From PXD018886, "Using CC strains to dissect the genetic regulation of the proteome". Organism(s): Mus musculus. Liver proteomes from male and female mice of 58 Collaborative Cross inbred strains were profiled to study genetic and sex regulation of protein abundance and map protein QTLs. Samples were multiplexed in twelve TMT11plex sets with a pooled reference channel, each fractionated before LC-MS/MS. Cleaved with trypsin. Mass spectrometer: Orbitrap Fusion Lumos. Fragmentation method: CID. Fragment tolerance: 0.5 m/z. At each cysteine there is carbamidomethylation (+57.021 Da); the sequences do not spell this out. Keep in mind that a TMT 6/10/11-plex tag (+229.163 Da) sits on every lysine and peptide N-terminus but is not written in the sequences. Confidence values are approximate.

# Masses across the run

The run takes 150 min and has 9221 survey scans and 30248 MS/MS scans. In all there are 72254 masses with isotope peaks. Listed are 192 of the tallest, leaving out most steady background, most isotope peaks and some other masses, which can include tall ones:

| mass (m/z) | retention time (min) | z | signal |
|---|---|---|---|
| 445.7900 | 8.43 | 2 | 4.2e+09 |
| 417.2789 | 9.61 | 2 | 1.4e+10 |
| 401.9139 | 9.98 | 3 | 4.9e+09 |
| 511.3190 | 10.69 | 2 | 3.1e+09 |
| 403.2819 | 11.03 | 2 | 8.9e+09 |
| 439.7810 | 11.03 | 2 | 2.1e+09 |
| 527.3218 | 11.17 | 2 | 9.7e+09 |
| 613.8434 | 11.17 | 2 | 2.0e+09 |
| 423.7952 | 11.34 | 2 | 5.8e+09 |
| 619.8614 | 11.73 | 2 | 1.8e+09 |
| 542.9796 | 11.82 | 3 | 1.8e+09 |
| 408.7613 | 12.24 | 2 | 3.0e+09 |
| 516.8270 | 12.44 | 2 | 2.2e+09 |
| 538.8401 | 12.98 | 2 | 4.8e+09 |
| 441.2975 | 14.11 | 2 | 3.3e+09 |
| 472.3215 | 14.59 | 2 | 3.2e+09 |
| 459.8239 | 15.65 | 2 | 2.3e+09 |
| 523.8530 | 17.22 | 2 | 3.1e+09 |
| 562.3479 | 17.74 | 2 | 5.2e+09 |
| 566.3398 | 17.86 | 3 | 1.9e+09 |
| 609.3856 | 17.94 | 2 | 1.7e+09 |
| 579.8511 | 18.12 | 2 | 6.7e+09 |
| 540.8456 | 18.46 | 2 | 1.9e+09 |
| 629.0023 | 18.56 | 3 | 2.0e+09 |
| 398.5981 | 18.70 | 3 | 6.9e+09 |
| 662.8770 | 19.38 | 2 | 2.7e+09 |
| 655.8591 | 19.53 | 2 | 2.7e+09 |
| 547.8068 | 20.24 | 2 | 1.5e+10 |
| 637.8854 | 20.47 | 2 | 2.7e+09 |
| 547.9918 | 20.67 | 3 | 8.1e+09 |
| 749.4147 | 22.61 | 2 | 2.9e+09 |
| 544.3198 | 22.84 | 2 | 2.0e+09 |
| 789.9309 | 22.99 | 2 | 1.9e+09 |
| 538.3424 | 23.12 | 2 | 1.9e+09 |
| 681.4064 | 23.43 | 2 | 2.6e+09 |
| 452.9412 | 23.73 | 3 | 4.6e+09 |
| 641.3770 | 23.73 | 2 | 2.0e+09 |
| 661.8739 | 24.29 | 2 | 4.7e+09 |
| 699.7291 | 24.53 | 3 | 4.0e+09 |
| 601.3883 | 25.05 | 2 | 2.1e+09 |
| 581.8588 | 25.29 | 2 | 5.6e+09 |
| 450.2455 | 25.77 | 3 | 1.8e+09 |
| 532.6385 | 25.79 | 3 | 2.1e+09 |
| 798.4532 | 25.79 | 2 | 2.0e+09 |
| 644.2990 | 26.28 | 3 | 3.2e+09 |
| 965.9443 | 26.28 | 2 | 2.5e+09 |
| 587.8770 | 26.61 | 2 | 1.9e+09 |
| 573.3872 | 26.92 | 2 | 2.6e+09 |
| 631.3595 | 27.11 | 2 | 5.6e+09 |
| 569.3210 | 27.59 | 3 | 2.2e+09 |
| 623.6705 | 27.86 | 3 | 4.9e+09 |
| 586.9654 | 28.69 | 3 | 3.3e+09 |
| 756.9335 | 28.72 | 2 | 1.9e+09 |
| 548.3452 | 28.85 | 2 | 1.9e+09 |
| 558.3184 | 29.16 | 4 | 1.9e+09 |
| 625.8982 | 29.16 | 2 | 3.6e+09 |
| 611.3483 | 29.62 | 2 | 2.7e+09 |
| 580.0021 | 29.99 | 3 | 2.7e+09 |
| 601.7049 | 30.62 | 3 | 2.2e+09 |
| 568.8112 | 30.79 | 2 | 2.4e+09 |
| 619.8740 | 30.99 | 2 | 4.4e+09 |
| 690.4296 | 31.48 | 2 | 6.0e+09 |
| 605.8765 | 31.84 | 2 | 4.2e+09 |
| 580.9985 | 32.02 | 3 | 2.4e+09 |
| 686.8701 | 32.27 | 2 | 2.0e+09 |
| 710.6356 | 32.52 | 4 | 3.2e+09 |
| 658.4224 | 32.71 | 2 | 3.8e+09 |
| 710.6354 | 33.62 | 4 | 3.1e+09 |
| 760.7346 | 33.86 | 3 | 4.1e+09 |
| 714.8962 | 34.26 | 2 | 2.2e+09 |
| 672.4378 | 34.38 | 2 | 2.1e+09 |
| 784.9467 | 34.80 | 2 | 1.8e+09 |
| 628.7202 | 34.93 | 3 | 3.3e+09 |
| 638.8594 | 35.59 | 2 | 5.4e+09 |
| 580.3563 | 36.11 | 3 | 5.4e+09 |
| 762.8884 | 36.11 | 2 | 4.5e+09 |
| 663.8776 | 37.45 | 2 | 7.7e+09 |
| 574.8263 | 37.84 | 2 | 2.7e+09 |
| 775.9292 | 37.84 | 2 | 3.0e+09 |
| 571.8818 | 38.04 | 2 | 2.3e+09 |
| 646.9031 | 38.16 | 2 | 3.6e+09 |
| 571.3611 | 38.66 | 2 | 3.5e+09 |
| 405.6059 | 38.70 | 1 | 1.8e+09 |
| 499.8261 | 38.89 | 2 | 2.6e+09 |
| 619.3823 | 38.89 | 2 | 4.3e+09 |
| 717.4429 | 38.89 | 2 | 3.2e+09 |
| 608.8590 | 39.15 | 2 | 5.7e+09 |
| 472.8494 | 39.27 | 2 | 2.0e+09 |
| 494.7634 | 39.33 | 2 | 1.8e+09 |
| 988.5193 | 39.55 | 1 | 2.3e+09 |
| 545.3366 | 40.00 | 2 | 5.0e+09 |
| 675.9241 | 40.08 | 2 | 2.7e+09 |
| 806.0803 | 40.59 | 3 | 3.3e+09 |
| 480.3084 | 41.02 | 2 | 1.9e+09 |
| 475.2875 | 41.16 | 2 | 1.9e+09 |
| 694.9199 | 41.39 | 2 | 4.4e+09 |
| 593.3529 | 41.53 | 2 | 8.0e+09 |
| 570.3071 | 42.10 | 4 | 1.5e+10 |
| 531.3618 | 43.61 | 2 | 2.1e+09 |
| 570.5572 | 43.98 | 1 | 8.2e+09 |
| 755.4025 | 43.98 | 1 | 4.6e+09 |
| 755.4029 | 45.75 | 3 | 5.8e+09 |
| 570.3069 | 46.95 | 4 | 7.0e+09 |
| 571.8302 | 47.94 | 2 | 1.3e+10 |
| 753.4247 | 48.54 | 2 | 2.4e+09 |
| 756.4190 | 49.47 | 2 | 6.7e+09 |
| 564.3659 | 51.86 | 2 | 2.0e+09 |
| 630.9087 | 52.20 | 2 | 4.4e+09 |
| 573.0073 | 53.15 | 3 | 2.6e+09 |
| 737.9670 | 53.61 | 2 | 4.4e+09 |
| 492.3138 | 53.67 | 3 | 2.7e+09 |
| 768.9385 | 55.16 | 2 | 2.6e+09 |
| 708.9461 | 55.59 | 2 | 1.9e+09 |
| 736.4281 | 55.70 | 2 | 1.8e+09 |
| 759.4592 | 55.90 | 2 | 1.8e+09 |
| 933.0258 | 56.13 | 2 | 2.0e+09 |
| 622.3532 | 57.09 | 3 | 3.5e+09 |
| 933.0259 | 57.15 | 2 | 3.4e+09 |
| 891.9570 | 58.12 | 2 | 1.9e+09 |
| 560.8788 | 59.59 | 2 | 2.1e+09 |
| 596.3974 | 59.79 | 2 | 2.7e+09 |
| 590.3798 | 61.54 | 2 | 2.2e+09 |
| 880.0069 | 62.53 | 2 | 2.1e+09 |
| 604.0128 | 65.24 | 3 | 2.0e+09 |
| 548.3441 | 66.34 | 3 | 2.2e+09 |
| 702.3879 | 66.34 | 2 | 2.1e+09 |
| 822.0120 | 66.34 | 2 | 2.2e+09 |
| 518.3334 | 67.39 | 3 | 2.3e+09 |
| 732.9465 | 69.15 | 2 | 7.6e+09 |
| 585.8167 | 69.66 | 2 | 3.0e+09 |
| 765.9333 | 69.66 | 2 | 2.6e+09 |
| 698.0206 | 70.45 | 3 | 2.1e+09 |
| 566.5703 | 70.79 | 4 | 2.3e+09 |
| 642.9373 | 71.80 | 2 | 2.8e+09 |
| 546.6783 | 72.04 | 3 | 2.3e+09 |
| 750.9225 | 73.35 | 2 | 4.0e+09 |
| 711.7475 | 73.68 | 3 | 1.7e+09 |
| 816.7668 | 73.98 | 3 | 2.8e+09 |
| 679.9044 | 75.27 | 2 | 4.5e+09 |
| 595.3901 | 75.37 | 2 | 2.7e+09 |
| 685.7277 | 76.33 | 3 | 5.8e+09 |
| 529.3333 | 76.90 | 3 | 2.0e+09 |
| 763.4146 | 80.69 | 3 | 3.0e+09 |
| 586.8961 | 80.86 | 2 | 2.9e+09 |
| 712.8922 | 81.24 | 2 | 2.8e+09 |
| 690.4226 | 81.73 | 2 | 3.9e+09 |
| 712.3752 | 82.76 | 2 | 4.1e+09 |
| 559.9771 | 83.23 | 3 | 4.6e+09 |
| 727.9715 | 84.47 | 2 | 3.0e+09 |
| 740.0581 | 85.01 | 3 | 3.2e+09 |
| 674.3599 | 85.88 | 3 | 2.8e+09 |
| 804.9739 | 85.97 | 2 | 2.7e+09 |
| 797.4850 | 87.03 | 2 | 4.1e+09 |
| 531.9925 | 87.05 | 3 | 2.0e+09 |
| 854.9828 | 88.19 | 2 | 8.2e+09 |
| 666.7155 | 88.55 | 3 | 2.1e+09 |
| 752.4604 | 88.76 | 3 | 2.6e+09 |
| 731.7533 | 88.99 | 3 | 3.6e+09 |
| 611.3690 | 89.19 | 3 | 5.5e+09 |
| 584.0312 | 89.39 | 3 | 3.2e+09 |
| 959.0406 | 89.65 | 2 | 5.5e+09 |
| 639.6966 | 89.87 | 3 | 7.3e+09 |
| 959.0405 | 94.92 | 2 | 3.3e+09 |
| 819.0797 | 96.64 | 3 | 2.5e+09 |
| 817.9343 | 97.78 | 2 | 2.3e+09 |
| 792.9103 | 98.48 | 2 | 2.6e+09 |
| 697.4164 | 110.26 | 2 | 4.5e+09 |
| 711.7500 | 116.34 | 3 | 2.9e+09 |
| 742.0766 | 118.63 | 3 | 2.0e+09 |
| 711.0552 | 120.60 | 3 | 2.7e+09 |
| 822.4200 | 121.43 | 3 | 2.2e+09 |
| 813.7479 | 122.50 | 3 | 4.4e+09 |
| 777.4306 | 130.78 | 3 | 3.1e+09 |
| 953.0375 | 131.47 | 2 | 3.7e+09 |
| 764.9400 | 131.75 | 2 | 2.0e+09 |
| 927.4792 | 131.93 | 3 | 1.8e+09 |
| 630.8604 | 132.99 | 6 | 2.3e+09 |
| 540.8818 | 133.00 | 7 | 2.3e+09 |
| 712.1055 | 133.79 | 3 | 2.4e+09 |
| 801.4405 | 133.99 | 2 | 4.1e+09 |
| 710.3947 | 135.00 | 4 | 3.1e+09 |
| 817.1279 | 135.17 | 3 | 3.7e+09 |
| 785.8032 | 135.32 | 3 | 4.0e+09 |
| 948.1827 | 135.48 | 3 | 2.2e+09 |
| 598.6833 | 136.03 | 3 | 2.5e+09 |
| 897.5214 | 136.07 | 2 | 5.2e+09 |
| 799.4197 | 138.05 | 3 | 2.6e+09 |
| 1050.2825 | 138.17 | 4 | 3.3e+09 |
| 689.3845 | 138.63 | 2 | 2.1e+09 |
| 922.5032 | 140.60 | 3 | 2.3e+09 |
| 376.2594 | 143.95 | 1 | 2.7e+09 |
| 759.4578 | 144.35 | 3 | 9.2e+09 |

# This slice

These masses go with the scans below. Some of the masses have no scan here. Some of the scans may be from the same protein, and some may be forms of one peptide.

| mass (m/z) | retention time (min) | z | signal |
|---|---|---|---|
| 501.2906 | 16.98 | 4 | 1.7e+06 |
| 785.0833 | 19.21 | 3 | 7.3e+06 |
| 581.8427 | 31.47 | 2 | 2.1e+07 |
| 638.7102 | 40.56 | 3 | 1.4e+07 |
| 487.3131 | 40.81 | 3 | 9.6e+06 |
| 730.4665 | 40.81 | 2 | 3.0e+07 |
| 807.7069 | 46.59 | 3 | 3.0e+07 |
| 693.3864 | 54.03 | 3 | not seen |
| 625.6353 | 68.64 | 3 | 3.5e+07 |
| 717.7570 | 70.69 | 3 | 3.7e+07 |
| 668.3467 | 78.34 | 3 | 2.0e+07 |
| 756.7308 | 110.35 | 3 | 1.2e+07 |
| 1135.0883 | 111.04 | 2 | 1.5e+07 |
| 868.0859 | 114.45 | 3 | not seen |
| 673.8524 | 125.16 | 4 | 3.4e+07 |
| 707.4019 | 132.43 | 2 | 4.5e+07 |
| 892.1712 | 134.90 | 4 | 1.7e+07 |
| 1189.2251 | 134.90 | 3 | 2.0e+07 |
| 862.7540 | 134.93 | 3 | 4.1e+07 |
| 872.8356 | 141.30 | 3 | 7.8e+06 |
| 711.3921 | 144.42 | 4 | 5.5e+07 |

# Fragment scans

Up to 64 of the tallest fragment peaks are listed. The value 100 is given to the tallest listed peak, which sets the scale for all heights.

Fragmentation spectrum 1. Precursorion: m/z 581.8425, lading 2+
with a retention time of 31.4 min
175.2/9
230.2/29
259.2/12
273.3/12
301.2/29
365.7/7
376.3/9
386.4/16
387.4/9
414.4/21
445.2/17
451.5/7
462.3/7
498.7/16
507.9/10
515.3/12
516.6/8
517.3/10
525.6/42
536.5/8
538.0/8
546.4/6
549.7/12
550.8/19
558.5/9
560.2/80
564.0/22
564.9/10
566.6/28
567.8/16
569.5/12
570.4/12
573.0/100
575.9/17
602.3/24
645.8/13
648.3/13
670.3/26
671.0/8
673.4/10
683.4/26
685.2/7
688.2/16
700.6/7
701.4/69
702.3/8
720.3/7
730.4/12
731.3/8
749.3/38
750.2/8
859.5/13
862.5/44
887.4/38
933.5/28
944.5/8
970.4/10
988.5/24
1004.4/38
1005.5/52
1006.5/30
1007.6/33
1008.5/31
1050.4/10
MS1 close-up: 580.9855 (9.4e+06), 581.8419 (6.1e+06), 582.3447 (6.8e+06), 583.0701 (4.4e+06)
Putative IDs:
1) AITSVWTR (firm, 98%)
Fragment ions:
175.2 → y1
273.3 → a1
301.2 → b1
386.4 → a2
414.4 → b2
445.2 → y3-NH3
462.3 → y3
515.3 → b3
573.0 → p-H2O^2
602.3 → b4
648.3 → y5
673.4 → a5
683.4 → b5-H2O
701.4 → b5
702.3 → b5 isotope
749.3 → y6
750.2 → y6 isotope
859.5 → a6
862.5 → y7
887.4 → b6
988.5 → b7

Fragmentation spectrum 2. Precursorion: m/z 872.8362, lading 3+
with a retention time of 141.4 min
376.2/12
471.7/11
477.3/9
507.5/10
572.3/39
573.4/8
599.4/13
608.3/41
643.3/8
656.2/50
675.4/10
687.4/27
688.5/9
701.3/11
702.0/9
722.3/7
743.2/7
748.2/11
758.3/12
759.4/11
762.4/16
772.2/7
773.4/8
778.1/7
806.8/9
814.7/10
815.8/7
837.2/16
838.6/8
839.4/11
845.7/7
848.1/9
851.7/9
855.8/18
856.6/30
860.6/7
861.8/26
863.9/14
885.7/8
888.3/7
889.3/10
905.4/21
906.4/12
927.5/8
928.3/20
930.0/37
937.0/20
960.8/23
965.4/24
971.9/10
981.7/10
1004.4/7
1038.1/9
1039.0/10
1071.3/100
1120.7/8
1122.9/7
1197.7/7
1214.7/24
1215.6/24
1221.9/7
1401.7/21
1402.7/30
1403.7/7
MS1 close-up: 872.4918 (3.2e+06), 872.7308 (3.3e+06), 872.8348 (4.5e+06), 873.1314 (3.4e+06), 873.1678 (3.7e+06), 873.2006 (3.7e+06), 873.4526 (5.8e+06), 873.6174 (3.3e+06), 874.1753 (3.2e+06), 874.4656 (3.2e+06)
Putative IDs:
1) GVTITALGADCIPIVFADPVK as its M+1 isotope (firm, 99%)
Fragment ions:
376.2 → y1
572.3 → y3
573.4 → y3 isotope
608.3 → y9^2
687.4 → y4
688.5 → y4 isotope
701.3 → b5 or b12^2
758.3 → y5
855.8 → b15^2
885.7 → b7
905.4 → y6
906.4 → y6 isotope
1004.4 → y7
1071.3 → b19^2
1120.7 → b20^2
1197.7 → y9-NH3
1214.7 → y9
1401.7 → b12

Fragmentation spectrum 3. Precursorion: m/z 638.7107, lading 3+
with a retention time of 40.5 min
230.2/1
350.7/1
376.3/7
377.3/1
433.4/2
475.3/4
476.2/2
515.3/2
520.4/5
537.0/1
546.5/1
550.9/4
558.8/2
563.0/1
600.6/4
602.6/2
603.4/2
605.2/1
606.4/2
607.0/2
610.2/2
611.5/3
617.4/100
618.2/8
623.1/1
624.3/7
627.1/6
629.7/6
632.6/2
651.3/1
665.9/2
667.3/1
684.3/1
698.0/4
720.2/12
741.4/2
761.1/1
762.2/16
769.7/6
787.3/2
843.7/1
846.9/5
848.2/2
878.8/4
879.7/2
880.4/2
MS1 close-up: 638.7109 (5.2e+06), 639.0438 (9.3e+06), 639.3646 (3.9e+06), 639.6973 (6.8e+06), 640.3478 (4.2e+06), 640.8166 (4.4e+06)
Putative IDs:
1) LKPTMAFM(+15.99)SGK (good, 90%)
Fragment ions:
376.3 → y1
377.3 → y1 isotope
433.4 → y2
520.4 → y3
624.3 → b7^2
698.0 → b8^2

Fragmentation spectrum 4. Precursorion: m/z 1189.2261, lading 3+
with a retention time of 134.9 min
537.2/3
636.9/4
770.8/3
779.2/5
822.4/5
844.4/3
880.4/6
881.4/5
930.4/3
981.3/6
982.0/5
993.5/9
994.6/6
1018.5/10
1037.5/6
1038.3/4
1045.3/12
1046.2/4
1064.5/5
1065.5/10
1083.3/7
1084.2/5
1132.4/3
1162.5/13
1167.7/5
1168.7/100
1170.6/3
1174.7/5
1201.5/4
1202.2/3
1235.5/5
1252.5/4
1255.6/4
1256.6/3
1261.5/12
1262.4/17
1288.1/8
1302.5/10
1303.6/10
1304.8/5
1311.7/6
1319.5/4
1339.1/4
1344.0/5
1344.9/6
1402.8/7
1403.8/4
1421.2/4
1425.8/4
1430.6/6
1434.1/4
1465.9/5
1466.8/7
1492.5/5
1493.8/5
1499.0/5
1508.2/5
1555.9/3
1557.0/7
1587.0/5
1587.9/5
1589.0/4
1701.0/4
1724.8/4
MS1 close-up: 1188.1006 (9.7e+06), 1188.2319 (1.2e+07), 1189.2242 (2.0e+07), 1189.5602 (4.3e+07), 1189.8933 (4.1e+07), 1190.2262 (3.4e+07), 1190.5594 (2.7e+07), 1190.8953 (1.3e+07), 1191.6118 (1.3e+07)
Putative IDs:
1) M(+15.99)ETYCN(+0.98)SGSTDTSSVINAVTHALTAATPYTR (good, 85%)
2) other (speculative, 15%)
Fragment ions:
880.4 → y8
930.4 → b5
993.5 → y9
994.6 → y9 isotope
1037.5 → y20^2
1045.3 → b6
1046.2 → b6 isotope
1064.5 → y10
1132.4 → b7
1201.5 → y11
1261.5 → y25^2
1302.5 → y12
1303.6 → y12 isotope
1492.5 → b11

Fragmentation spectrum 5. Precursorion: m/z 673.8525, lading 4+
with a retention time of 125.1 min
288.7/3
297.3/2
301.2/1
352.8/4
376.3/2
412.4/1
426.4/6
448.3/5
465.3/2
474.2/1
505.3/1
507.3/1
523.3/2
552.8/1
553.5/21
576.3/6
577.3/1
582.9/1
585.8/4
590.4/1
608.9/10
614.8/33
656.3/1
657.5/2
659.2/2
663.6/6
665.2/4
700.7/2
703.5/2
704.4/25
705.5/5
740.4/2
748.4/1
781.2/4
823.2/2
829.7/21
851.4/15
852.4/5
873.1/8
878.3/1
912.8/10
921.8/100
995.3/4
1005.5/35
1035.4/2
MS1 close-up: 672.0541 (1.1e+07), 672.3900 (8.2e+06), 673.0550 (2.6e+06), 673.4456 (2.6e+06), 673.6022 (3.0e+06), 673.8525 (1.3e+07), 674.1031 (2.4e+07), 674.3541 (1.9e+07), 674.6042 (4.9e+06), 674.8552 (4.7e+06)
Putative IDs:
1) AFQQFPSPPFHWFFGHEK (firm, 99%)
Fragment ions:
288.7 → b3^2
376.3 → y1
448.3 → b2
553.5 → y11^3
576.3 → b3
577.3 → b3 isotope
614.8 → y13^3
704.4 → b4
705.5 → b4 isotope
829.7 → y11^2
851.4 → b5
852.4 → b5 isotope
873.1 → y12^2
912.8 → y13-H2O^2
921.8 → y13^2
995.3 → y14^2

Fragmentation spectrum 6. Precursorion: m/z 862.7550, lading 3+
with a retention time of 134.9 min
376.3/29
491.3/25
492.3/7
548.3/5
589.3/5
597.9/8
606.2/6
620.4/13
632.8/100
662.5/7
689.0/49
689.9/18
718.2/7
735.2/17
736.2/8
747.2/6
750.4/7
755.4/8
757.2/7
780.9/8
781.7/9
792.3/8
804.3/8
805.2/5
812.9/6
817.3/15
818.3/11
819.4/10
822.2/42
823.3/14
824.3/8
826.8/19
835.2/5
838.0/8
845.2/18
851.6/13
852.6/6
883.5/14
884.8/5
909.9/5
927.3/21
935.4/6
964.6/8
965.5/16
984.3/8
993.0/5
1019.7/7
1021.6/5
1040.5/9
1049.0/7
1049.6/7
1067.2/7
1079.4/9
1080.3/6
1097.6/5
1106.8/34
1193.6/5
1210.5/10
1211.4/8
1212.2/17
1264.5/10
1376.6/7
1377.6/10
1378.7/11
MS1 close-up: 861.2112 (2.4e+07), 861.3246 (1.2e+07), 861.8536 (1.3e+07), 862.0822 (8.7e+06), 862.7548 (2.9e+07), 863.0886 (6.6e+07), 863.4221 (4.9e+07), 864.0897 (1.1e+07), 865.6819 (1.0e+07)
Putative IDs:
1) MVEEVFNNAIDCLSDEDK (firm, 99%)
Fragment ions:
376.3 → y1
491.3 → y2
492.3 → y2 isotope
548.3 → y7^2
589.3 → b3
620.4 → y3
632.8 → b9^2
662.5 → y9^2
689.0 → b10^2
735.2 → y4
736.2 → y4 isotope
804.3 → y5-H2O
805.2 → y5-H2O isotope
817.3 → b5
822.2 → y5
823.3 → y5 isotope
826.8 → b12^2
935.4 → y6
964.6 → b6
984.3 → b15^2
1210.5 → y8
1211.4 → y8 isotope
1376.6 → b10

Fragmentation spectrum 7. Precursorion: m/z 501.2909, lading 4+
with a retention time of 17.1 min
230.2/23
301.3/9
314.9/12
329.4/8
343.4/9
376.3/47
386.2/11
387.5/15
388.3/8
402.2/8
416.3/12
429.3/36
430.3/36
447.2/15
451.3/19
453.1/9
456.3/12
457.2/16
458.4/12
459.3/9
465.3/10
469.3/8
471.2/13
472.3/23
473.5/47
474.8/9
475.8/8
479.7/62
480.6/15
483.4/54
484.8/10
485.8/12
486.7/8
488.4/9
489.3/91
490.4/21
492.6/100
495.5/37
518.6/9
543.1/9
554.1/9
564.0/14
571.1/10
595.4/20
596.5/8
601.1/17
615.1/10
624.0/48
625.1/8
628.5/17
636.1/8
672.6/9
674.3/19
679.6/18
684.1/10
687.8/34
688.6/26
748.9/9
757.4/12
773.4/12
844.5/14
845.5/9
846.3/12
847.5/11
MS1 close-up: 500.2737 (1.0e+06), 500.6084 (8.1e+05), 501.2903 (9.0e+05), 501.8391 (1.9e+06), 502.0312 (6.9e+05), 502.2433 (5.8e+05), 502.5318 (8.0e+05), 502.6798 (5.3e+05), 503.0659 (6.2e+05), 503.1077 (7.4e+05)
Putative IDs:
1) AQAQQGHRPYFLK (firm, 99%)
Fragment ions:
301.3 → b1
376.3 → y1
429.3 → b2
472.3 → a3 or y2-NH3
489.3 → y2
490.4 → y2 isotope
554.1 → b8^2
595.4 → y7^2
624.0 → y8^2
628.5 → b4
684.1 → b10^2
687.8 → y9^2
757.4 → b11^2

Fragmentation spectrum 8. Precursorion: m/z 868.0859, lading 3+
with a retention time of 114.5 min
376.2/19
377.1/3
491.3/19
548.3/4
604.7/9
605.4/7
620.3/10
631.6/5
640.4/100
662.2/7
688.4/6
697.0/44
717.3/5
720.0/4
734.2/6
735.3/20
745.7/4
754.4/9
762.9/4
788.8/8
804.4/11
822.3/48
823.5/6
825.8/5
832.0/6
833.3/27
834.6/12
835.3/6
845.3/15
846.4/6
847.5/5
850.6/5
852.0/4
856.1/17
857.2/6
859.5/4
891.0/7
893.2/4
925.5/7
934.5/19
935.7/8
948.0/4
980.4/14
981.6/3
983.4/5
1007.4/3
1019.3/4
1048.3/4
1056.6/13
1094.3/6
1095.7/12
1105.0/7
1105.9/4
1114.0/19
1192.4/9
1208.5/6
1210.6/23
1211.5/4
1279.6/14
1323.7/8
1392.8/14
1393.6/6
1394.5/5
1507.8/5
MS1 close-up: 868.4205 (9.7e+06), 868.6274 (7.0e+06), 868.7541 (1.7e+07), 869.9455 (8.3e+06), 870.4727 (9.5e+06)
Relative to scan 6, the neutral mass is about 15.99 Da heavier. Recurring here: scan 6's y1, y2, y3, y4, y5, y8 and y9^2. Shifted by that mass, divided by the ion's charge: that scan's b3 to 605.4, b5 to 833.3, b6 to 980.4, b9^2 to 640.4, b10 to 1392.8.
Putative IDs:
1) M(+15.99)VEEVFNNAIDCLSDEDK (firm, 99%)
Fragment ions:
376.2 → y1
491.3 → y2
605.4 → b3
620.3 → y3
640.4 → b9^2
662.2 → y9^2
697.0 → b10^2
735.3 → y4
754.4 → b11^2
804.4 → y5-H2O
822.3 → y5
823.5 → y5 isotope
833.3 → b5
834.6 → b12^2
891.0 → b13^2
925.5 → b14-H2O^2
934.5 → b14^2
980.4 → b6
981.6 → b6 isotope
1056.6 → b16^2
1114.0 → b17^2 or y17^2
1208.5 → b8
1210.6 → y8
1211.5 → y8 isotope
1279.6 → b9
1323.7 → y9
1392.8 → b10
1393.6 → b10 isotope
1507.8 → b11

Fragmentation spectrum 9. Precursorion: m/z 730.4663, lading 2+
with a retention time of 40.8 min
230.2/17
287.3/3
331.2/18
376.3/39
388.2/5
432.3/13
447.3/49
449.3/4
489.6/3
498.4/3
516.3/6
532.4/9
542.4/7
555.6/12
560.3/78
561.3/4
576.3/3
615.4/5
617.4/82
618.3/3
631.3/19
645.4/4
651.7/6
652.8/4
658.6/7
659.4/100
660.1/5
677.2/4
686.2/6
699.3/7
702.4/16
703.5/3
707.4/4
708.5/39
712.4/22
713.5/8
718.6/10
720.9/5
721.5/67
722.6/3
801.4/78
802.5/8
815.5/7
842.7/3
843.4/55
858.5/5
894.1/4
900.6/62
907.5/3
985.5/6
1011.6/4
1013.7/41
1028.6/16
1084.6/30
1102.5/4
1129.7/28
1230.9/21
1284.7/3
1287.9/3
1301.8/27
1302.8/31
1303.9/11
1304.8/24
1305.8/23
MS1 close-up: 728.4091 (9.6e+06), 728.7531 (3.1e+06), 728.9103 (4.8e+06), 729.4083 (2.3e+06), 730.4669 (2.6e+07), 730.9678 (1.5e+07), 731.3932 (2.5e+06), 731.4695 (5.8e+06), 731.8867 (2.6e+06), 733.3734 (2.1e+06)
Putative IDs:
1) TTQVALGLAK (firm, 99%)
Fragment ions:
331.2 → b1
376.3 → y1
432.3 → b2
447.3 → y2
532.4 → a3
560.3 → y3 or b3
617.4 → y4
618.3 → y4 isotope
631.3 → a4
659.4 → b4
702.4 → a5
712.4 → b5-H2O
713.5 → b5-H2O isotope
721.5 → p-H2O^2
801.4 → y6
802.5 → y6 isotope
815.5 → a6
843.4 → b6
900.6 → y7
985.5 → a8
1011.6 → y8-NH3
1013.7 → b8
1028.6 → y8
1084.6 → b9
1129.7 → y9

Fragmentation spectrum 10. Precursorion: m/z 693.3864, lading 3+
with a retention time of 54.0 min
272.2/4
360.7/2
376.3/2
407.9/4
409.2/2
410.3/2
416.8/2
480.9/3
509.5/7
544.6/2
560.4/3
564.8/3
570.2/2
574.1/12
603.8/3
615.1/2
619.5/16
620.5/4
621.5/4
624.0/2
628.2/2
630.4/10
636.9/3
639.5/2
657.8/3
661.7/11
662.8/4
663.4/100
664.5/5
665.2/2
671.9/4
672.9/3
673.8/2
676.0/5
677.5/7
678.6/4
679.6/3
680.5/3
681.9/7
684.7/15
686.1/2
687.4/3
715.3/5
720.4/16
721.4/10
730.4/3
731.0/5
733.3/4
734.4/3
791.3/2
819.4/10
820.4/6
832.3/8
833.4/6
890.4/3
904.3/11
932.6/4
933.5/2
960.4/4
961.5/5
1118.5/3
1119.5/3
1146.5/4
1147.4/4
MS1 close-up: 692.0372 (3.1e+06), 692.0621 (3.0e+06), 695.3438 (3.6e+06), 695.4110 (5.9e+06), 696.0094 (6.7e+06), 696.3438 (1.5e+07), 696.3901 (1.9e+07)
Putative IDs:
1) ELSSSVQGELVTPLHPR (firm, 99%)
Fragment ions:
272.2 → y2
409.2 → y3
574.1 → b9^2 or y16^3
619.5 → y5
620.5 → y5 isotope
624.0 → y11^2
630.4 → b10^2
715.3 → b5-H2O
720.4 → y6
721.4 → y6 isotope
733.3 → b5
819.4 → y7
820.4 → y7 isotope
832.3 → b6
904.3 → b15^2
932.6 → y8
933.5 → y8 isotope
960.4 → b7
1118.5 → y10
1146.5 → b9

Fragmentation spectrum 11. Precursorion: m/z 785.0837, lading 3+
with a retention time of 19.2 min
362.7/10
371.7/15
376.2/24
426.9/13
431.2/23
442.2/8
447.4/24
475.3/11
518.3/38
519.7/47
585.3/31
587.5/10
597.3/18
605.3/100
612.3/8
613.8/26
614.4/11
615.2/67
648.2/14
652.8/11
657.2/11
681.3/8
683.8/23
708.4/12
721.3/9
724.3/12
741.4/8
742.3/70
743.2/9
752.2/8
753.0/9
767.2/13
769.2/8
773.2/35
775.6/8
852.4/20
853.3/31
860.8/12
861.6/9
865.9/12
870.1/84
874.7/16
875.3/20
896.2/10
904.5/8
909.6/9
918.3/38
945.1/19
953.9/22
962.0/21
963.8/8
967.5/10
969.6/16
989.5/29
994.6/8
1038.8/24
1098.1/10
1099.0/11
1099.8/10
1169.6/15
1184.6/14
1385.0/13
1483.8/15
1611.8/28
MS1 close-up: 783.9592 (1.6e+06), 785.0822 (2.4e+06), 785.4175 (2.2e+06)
Putative IDs:
1) SNPSPPSAAMGSAVQHSAAK (firm, 99%)
Fragment ions:
371.7 → y5^2
376.2 → y1
431.2 → b2
447.4 → y2
518.3 → y3
519.7 → b9^2
585.3 → b10^2
597.3 → b4-H2O
605.3 → y4
613.8 → b11^2
615.2 → b4
657.2 → b12^2
683.8 → b13-H2O^2
742.3 → y5 or b14^2
773.2 → y14^2
852.4 → y6-H2O
865.9 → b16-H2O^2
870.1 → y16^2
875.3 → b16^2
904.5 → y17-H2O^2
909.6 → b17-H2O^2
918.3 → b17^2
945.1 → b18-H2O^2
953.9 → b18^2
962.0 → y18^2
967.5 → b8
969.6 → y7
989.5 → b19^2
1169.6 → b10
1184.6 → y10
1483.8 → b14
1611.8 → b15

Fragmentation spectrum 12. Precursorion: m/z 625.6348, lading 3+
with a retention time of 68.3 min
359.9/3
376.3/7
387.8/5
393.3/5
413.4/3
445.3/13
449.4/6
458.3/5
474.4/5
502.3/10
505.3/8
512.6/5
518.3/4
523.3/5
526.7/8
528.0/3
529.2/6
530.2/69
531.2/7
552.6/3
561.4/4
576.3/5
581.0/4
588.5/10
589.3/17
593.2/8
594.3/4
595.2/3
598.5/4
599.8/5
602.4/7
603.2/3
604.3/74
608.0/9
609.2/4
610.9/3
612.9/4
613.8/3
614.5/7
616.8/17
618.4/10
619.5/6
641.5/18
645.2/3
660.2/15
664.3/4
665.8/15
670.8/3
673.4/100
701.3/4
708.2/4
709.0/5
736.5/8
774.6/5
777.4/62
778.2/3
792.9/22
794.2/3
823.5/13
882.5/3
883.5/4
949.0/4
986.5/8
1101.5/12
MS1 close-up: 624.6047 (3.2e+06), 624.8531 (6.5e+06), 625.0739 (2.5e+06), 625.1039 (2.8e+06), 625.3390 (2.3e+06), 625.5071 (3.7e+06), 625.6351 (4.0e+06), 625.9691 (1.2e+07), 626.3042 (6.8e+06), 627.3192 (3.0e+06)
Putative IDs:
1) YHPM(+15.99)DYYWWLR (firm, 99%)
Fragment ions:
393.3 → b1
445.3 → b5^2
474.4 → y3
502.3 → a2
526.7 → b6^2
530.2 → b2
531.2 → b2 isotope
608.0 → b7^2
660.2 → y4
673.4 → y9^2
701.3 → b8^2
823.5 → y5
986.5 → y6
1101.5 → y7

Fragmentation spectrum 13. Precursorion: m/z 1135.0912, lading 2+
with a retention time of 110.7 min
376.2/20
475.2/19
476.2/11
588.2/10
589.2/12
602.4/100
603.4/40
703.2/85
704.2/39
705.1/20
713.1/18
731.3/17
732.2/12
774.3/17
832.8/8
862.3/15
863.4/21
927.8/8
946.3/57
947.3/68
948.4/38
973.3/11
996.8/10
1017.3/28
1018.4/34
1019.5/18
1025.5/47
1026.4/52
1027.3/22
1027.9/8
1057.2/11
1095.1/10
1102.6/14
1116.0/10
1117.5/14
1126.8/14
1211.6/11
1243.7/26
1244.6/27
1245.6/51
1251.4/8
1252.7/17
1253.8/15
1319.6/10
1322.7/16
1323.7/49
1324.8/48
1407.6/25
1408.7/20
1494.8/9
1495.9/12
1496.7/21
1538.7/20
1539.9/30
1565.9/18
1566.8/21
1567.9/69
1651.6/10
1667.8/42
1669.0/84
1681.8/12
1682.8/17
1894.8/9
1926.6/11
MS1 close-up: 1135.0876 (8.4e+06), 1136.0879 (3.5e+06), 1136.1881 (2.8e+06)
Putative IDs:
1) N(+0.98)MIDAGDALIYMEPEK (fair, 65%)
2) NMIDAGDALIYMEPEK as its M+1 isotope (speculative, 25%)
The 1 Da shift has two readings: isotope or deamidation.
Fragment ions for the first candidate:
376.2 → y1
476.2 → b2
589.2 → b3
602.4 → y3
603.4 → y3 isotope
731.3 → y4
832.8 → y13-NH3^2
862.3 → y5
947.3 → b7
948.4 → b7 isotope
1018.4 → b8
1019.5 → b8 isotope
1025.5 → y6
1244.6 → b10
1322.7 → y9
1407.6 → b11
1408.7 → b11 isotope
1494.8 → y11
1538.7 → b12
1565.9 → y12
1566.8 → y12 isotope
1667.8 → b13

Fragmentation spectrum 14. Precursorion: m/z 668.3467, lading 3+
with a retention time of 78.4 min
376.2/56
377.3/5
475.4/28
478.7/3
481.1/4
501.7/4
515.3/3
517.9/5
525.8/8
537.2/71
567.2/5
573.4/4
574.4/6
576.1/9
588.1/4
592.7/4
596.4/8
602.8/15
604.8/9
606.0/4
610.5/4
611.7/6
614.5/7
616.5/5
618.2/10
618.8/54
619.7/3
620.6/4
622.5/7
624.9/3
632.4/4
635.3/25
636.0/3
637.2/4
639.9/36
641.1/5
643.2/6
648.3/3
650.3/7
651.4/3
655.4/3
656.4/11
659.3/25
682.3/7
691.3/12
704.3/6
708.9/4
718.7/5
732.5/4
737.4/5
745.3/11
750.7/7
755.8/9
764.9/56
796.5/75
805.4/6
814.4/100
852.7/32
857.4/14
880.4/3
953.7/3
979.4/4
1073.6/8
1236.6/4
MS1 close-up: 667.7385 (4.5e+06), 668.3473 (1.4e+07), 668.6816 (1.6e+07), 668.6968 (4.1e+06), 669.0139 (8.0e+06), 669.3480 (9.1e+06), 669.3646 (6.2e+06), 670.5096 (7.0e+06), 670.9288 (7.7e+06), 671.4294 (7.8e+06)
Putative IDs:
1) ADVVMSM(+15.99)ATDDFVK (fair, 75%)
2) ADVVM(+15.99)SMATDDFVK (speculative, 20%)
The site of the modification is ambiguous.
Fragment ions for the first candidate:
376.2 → y1
377.3 → y1 isotope
475.4 → y2
515.3 → b3
525.8 → b8^2
576.1 → b9^2
596.4 → b4-H2O
614.5 → b4
622.5 → y3
691.3 → b11^2
737.4 → y4
745.3 → y11^2 or b5
755.8 → b12-H2O^2
764.9 → b12^2
814.4 → b13^2
953.7 → y6
979.4 → b7

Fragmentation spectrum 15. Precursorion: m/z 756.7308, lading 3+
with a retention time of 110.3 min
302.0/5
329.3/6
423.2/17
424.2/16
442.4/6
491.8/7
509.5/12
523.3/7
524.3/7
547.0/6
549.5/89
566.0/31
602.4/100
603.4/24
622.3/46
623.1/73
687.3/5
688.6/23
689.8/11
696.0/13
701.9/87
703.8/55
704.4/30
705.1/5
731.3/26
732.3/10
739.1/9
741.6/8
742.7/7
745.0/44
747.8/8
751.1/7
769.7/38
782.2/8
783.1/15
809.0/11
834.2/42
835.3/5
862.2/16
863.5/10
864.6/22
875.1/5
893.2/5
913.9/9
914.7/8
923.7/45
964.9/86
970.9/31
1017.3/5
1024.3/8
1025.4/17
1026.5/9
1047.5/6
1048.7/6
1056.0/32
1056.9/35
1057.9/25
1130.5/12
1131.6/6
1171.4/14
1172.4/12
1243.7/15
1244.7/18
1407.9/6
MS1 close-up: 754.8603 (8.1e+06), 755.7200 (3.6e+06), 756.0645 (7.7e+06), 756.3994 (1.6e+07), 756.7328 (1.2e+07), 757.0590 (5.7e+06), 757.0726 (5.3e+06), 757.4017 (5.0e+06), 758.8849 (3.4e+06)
Putative IDs:
1) NMIDAGDALIYMEPEK (firm, 98%)
Fragment ions:
509.5 → b8^2
566.0 → b9^2
602.4 → y3
603.4 → y3 isotope
622.3 → b10^2
703.8 → b11^2
731.3 → y4
732.3 → y4 isotope
739.1 → y11-H2O^2
747.8 → y11^2
769.7 → b12^2
834.2 → b13^2
862.2 → y5
1017.3 → b8
1025.4 → y6
1026.5 → y6 isotope
1130.5 → b9
1131.6 → b9 isotope
1243.7 → b10

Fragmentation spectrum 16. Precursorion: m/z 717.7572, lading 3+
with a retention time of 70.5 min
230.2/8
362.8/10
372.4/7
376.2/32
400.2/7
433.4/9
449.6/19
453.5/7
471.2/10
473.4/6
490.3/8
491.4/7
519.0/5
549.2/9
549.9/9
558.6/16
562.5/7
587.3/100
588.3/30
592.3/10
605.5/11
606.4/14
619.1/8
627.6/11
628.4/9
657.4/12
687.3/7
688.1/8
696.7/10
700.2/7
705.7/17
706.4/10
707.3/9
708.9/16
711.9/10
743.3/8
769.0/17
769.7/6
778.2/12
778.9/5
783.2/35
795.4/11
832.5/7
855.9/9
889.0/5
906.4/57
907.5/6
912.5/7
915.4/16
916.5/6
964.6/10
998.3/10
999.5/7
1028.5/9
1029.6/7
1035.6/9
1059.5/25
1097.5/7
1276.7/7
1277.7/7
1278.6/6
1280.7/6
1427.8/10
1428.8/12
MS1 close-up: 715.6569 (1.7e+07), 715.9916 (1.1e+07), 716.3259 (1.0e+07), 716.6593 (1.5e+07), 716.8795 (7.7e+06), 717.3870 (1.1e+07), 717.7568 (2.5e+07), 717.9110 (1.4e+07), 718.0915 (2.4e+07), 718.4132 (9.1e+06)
Putative IDs:
1) VLSVDTALSIQAHPNK (firm, 99%)
Fragment ions:
362.8 → y4^2
376.2 → y1
490.3 → y2
519.0 → y7^2
549.2 → b9-H2O^2
558.6 → b9^2
562.5 → y8^2
587.3 → y3
588.3 → y3 isotope
619.1 → y9^2
711.9 → p-H2O^3
743.3 → b5
783.2 → b13^2
795.4 → y5
855.9 → y14^2
906.4 → y6-NH3
907.5 → y6-NH3 isotope
915.4 → b7
916.5 → b7 isotope
1028.5 → b8
1029.6 → b8 isotope
1097.5 → b9-H2O
1427.8 → b12

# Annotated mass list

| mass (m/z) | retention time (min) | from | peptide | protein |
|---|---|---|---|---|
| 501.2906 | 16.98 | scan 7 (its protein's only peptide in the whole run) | AQAQQGHRPYFLK | Rrp36 (rests on one peptide) |
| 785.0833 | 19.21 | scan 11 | SNPSPPSAAMGSAVQHSAAK | Nup214 |
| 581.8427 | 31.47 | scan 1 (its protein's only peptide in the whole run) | AITSVWTR | Stap2 (rests on one peptide) |
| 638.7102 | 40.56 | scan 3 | LKPTMAFM(+15.99)SGK | Hsdl2 |
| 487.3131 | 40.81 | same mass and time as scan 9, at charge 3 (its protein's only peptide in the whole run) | TTQVALGLAK | Tgfbrap1 (rests on one peptide) |
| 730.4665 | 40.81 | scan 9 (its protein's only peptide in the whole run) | TTQVALGLAK | Tgfbrap1 (rests on one peptide) |
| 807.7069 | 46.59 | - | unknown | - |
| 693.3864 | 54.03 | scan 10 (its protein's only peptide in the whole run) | ELSSSVQGELVTPLHPR | Plekhg3 (rests on one peptide) |
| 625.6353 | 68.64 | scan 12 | YHPM(+15.99)DYYWWLR | Bdh1 |
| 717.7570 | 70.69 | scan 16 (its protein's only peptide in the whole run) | VLSVDTALSIQAHPNK | Mpi (rests on one peptide) |
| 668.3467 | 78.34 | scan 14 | ADVVMSM(+15.99)ATDDFVK (site uncertain) | Hsdl2 |
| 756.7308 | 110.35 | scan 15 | NMIDAGDALIYMEPEK | Lars1 |
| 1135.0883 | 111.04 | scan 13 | N(+0.98)MIDAGDALIYMEPEK (uncertain) | Lars1 |
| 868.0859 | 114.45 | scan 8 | M(+15.99)VEEVFNNAIDCLSDEDK | Mtrex |
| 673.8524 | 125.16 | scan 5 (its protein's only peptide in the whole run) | AFQQFPSPPFHWFFGHEK | Cyp4a10 (rests on one peptide) |
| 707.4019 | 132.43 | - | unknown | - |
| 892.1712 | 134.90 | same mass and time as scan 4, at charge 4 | M(+15.99)ETYCN(+0.98)SGSTDTSSVINAVTHALTAATPYTR | Bdh1 |
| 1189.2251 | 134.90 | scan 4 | M(+15.99)ETYCN(+0.98)SGSTDTSSVINAVTHALTAATPYTR | Bdh1 |
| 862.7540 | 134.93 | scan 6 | MVEEVFNNAIDCLSDEDK | Mtrex |
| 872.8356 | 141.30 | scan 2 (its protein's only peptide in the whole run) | GVTITALGADCIPIVFADPVK as its M+1 isotope | Lacc1 (rests on one peptide) |
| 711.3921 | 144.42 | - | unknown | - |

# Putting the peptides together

- Scans 3 and 14: 2 peptides of Hydroxysteroid dehydrogenase-like protein 2 (Hsdl2, Q2TPA8). These scans cover residues 437-450 and 456-466 of its 490 residues.
- Scans 4 and 12: 2 peptides of D-beta-hydroxybutyrate dehydrogenase, mitochondrial (Bdh1, Q80XN0). These scans cover residues 284-325 of its 343 residues.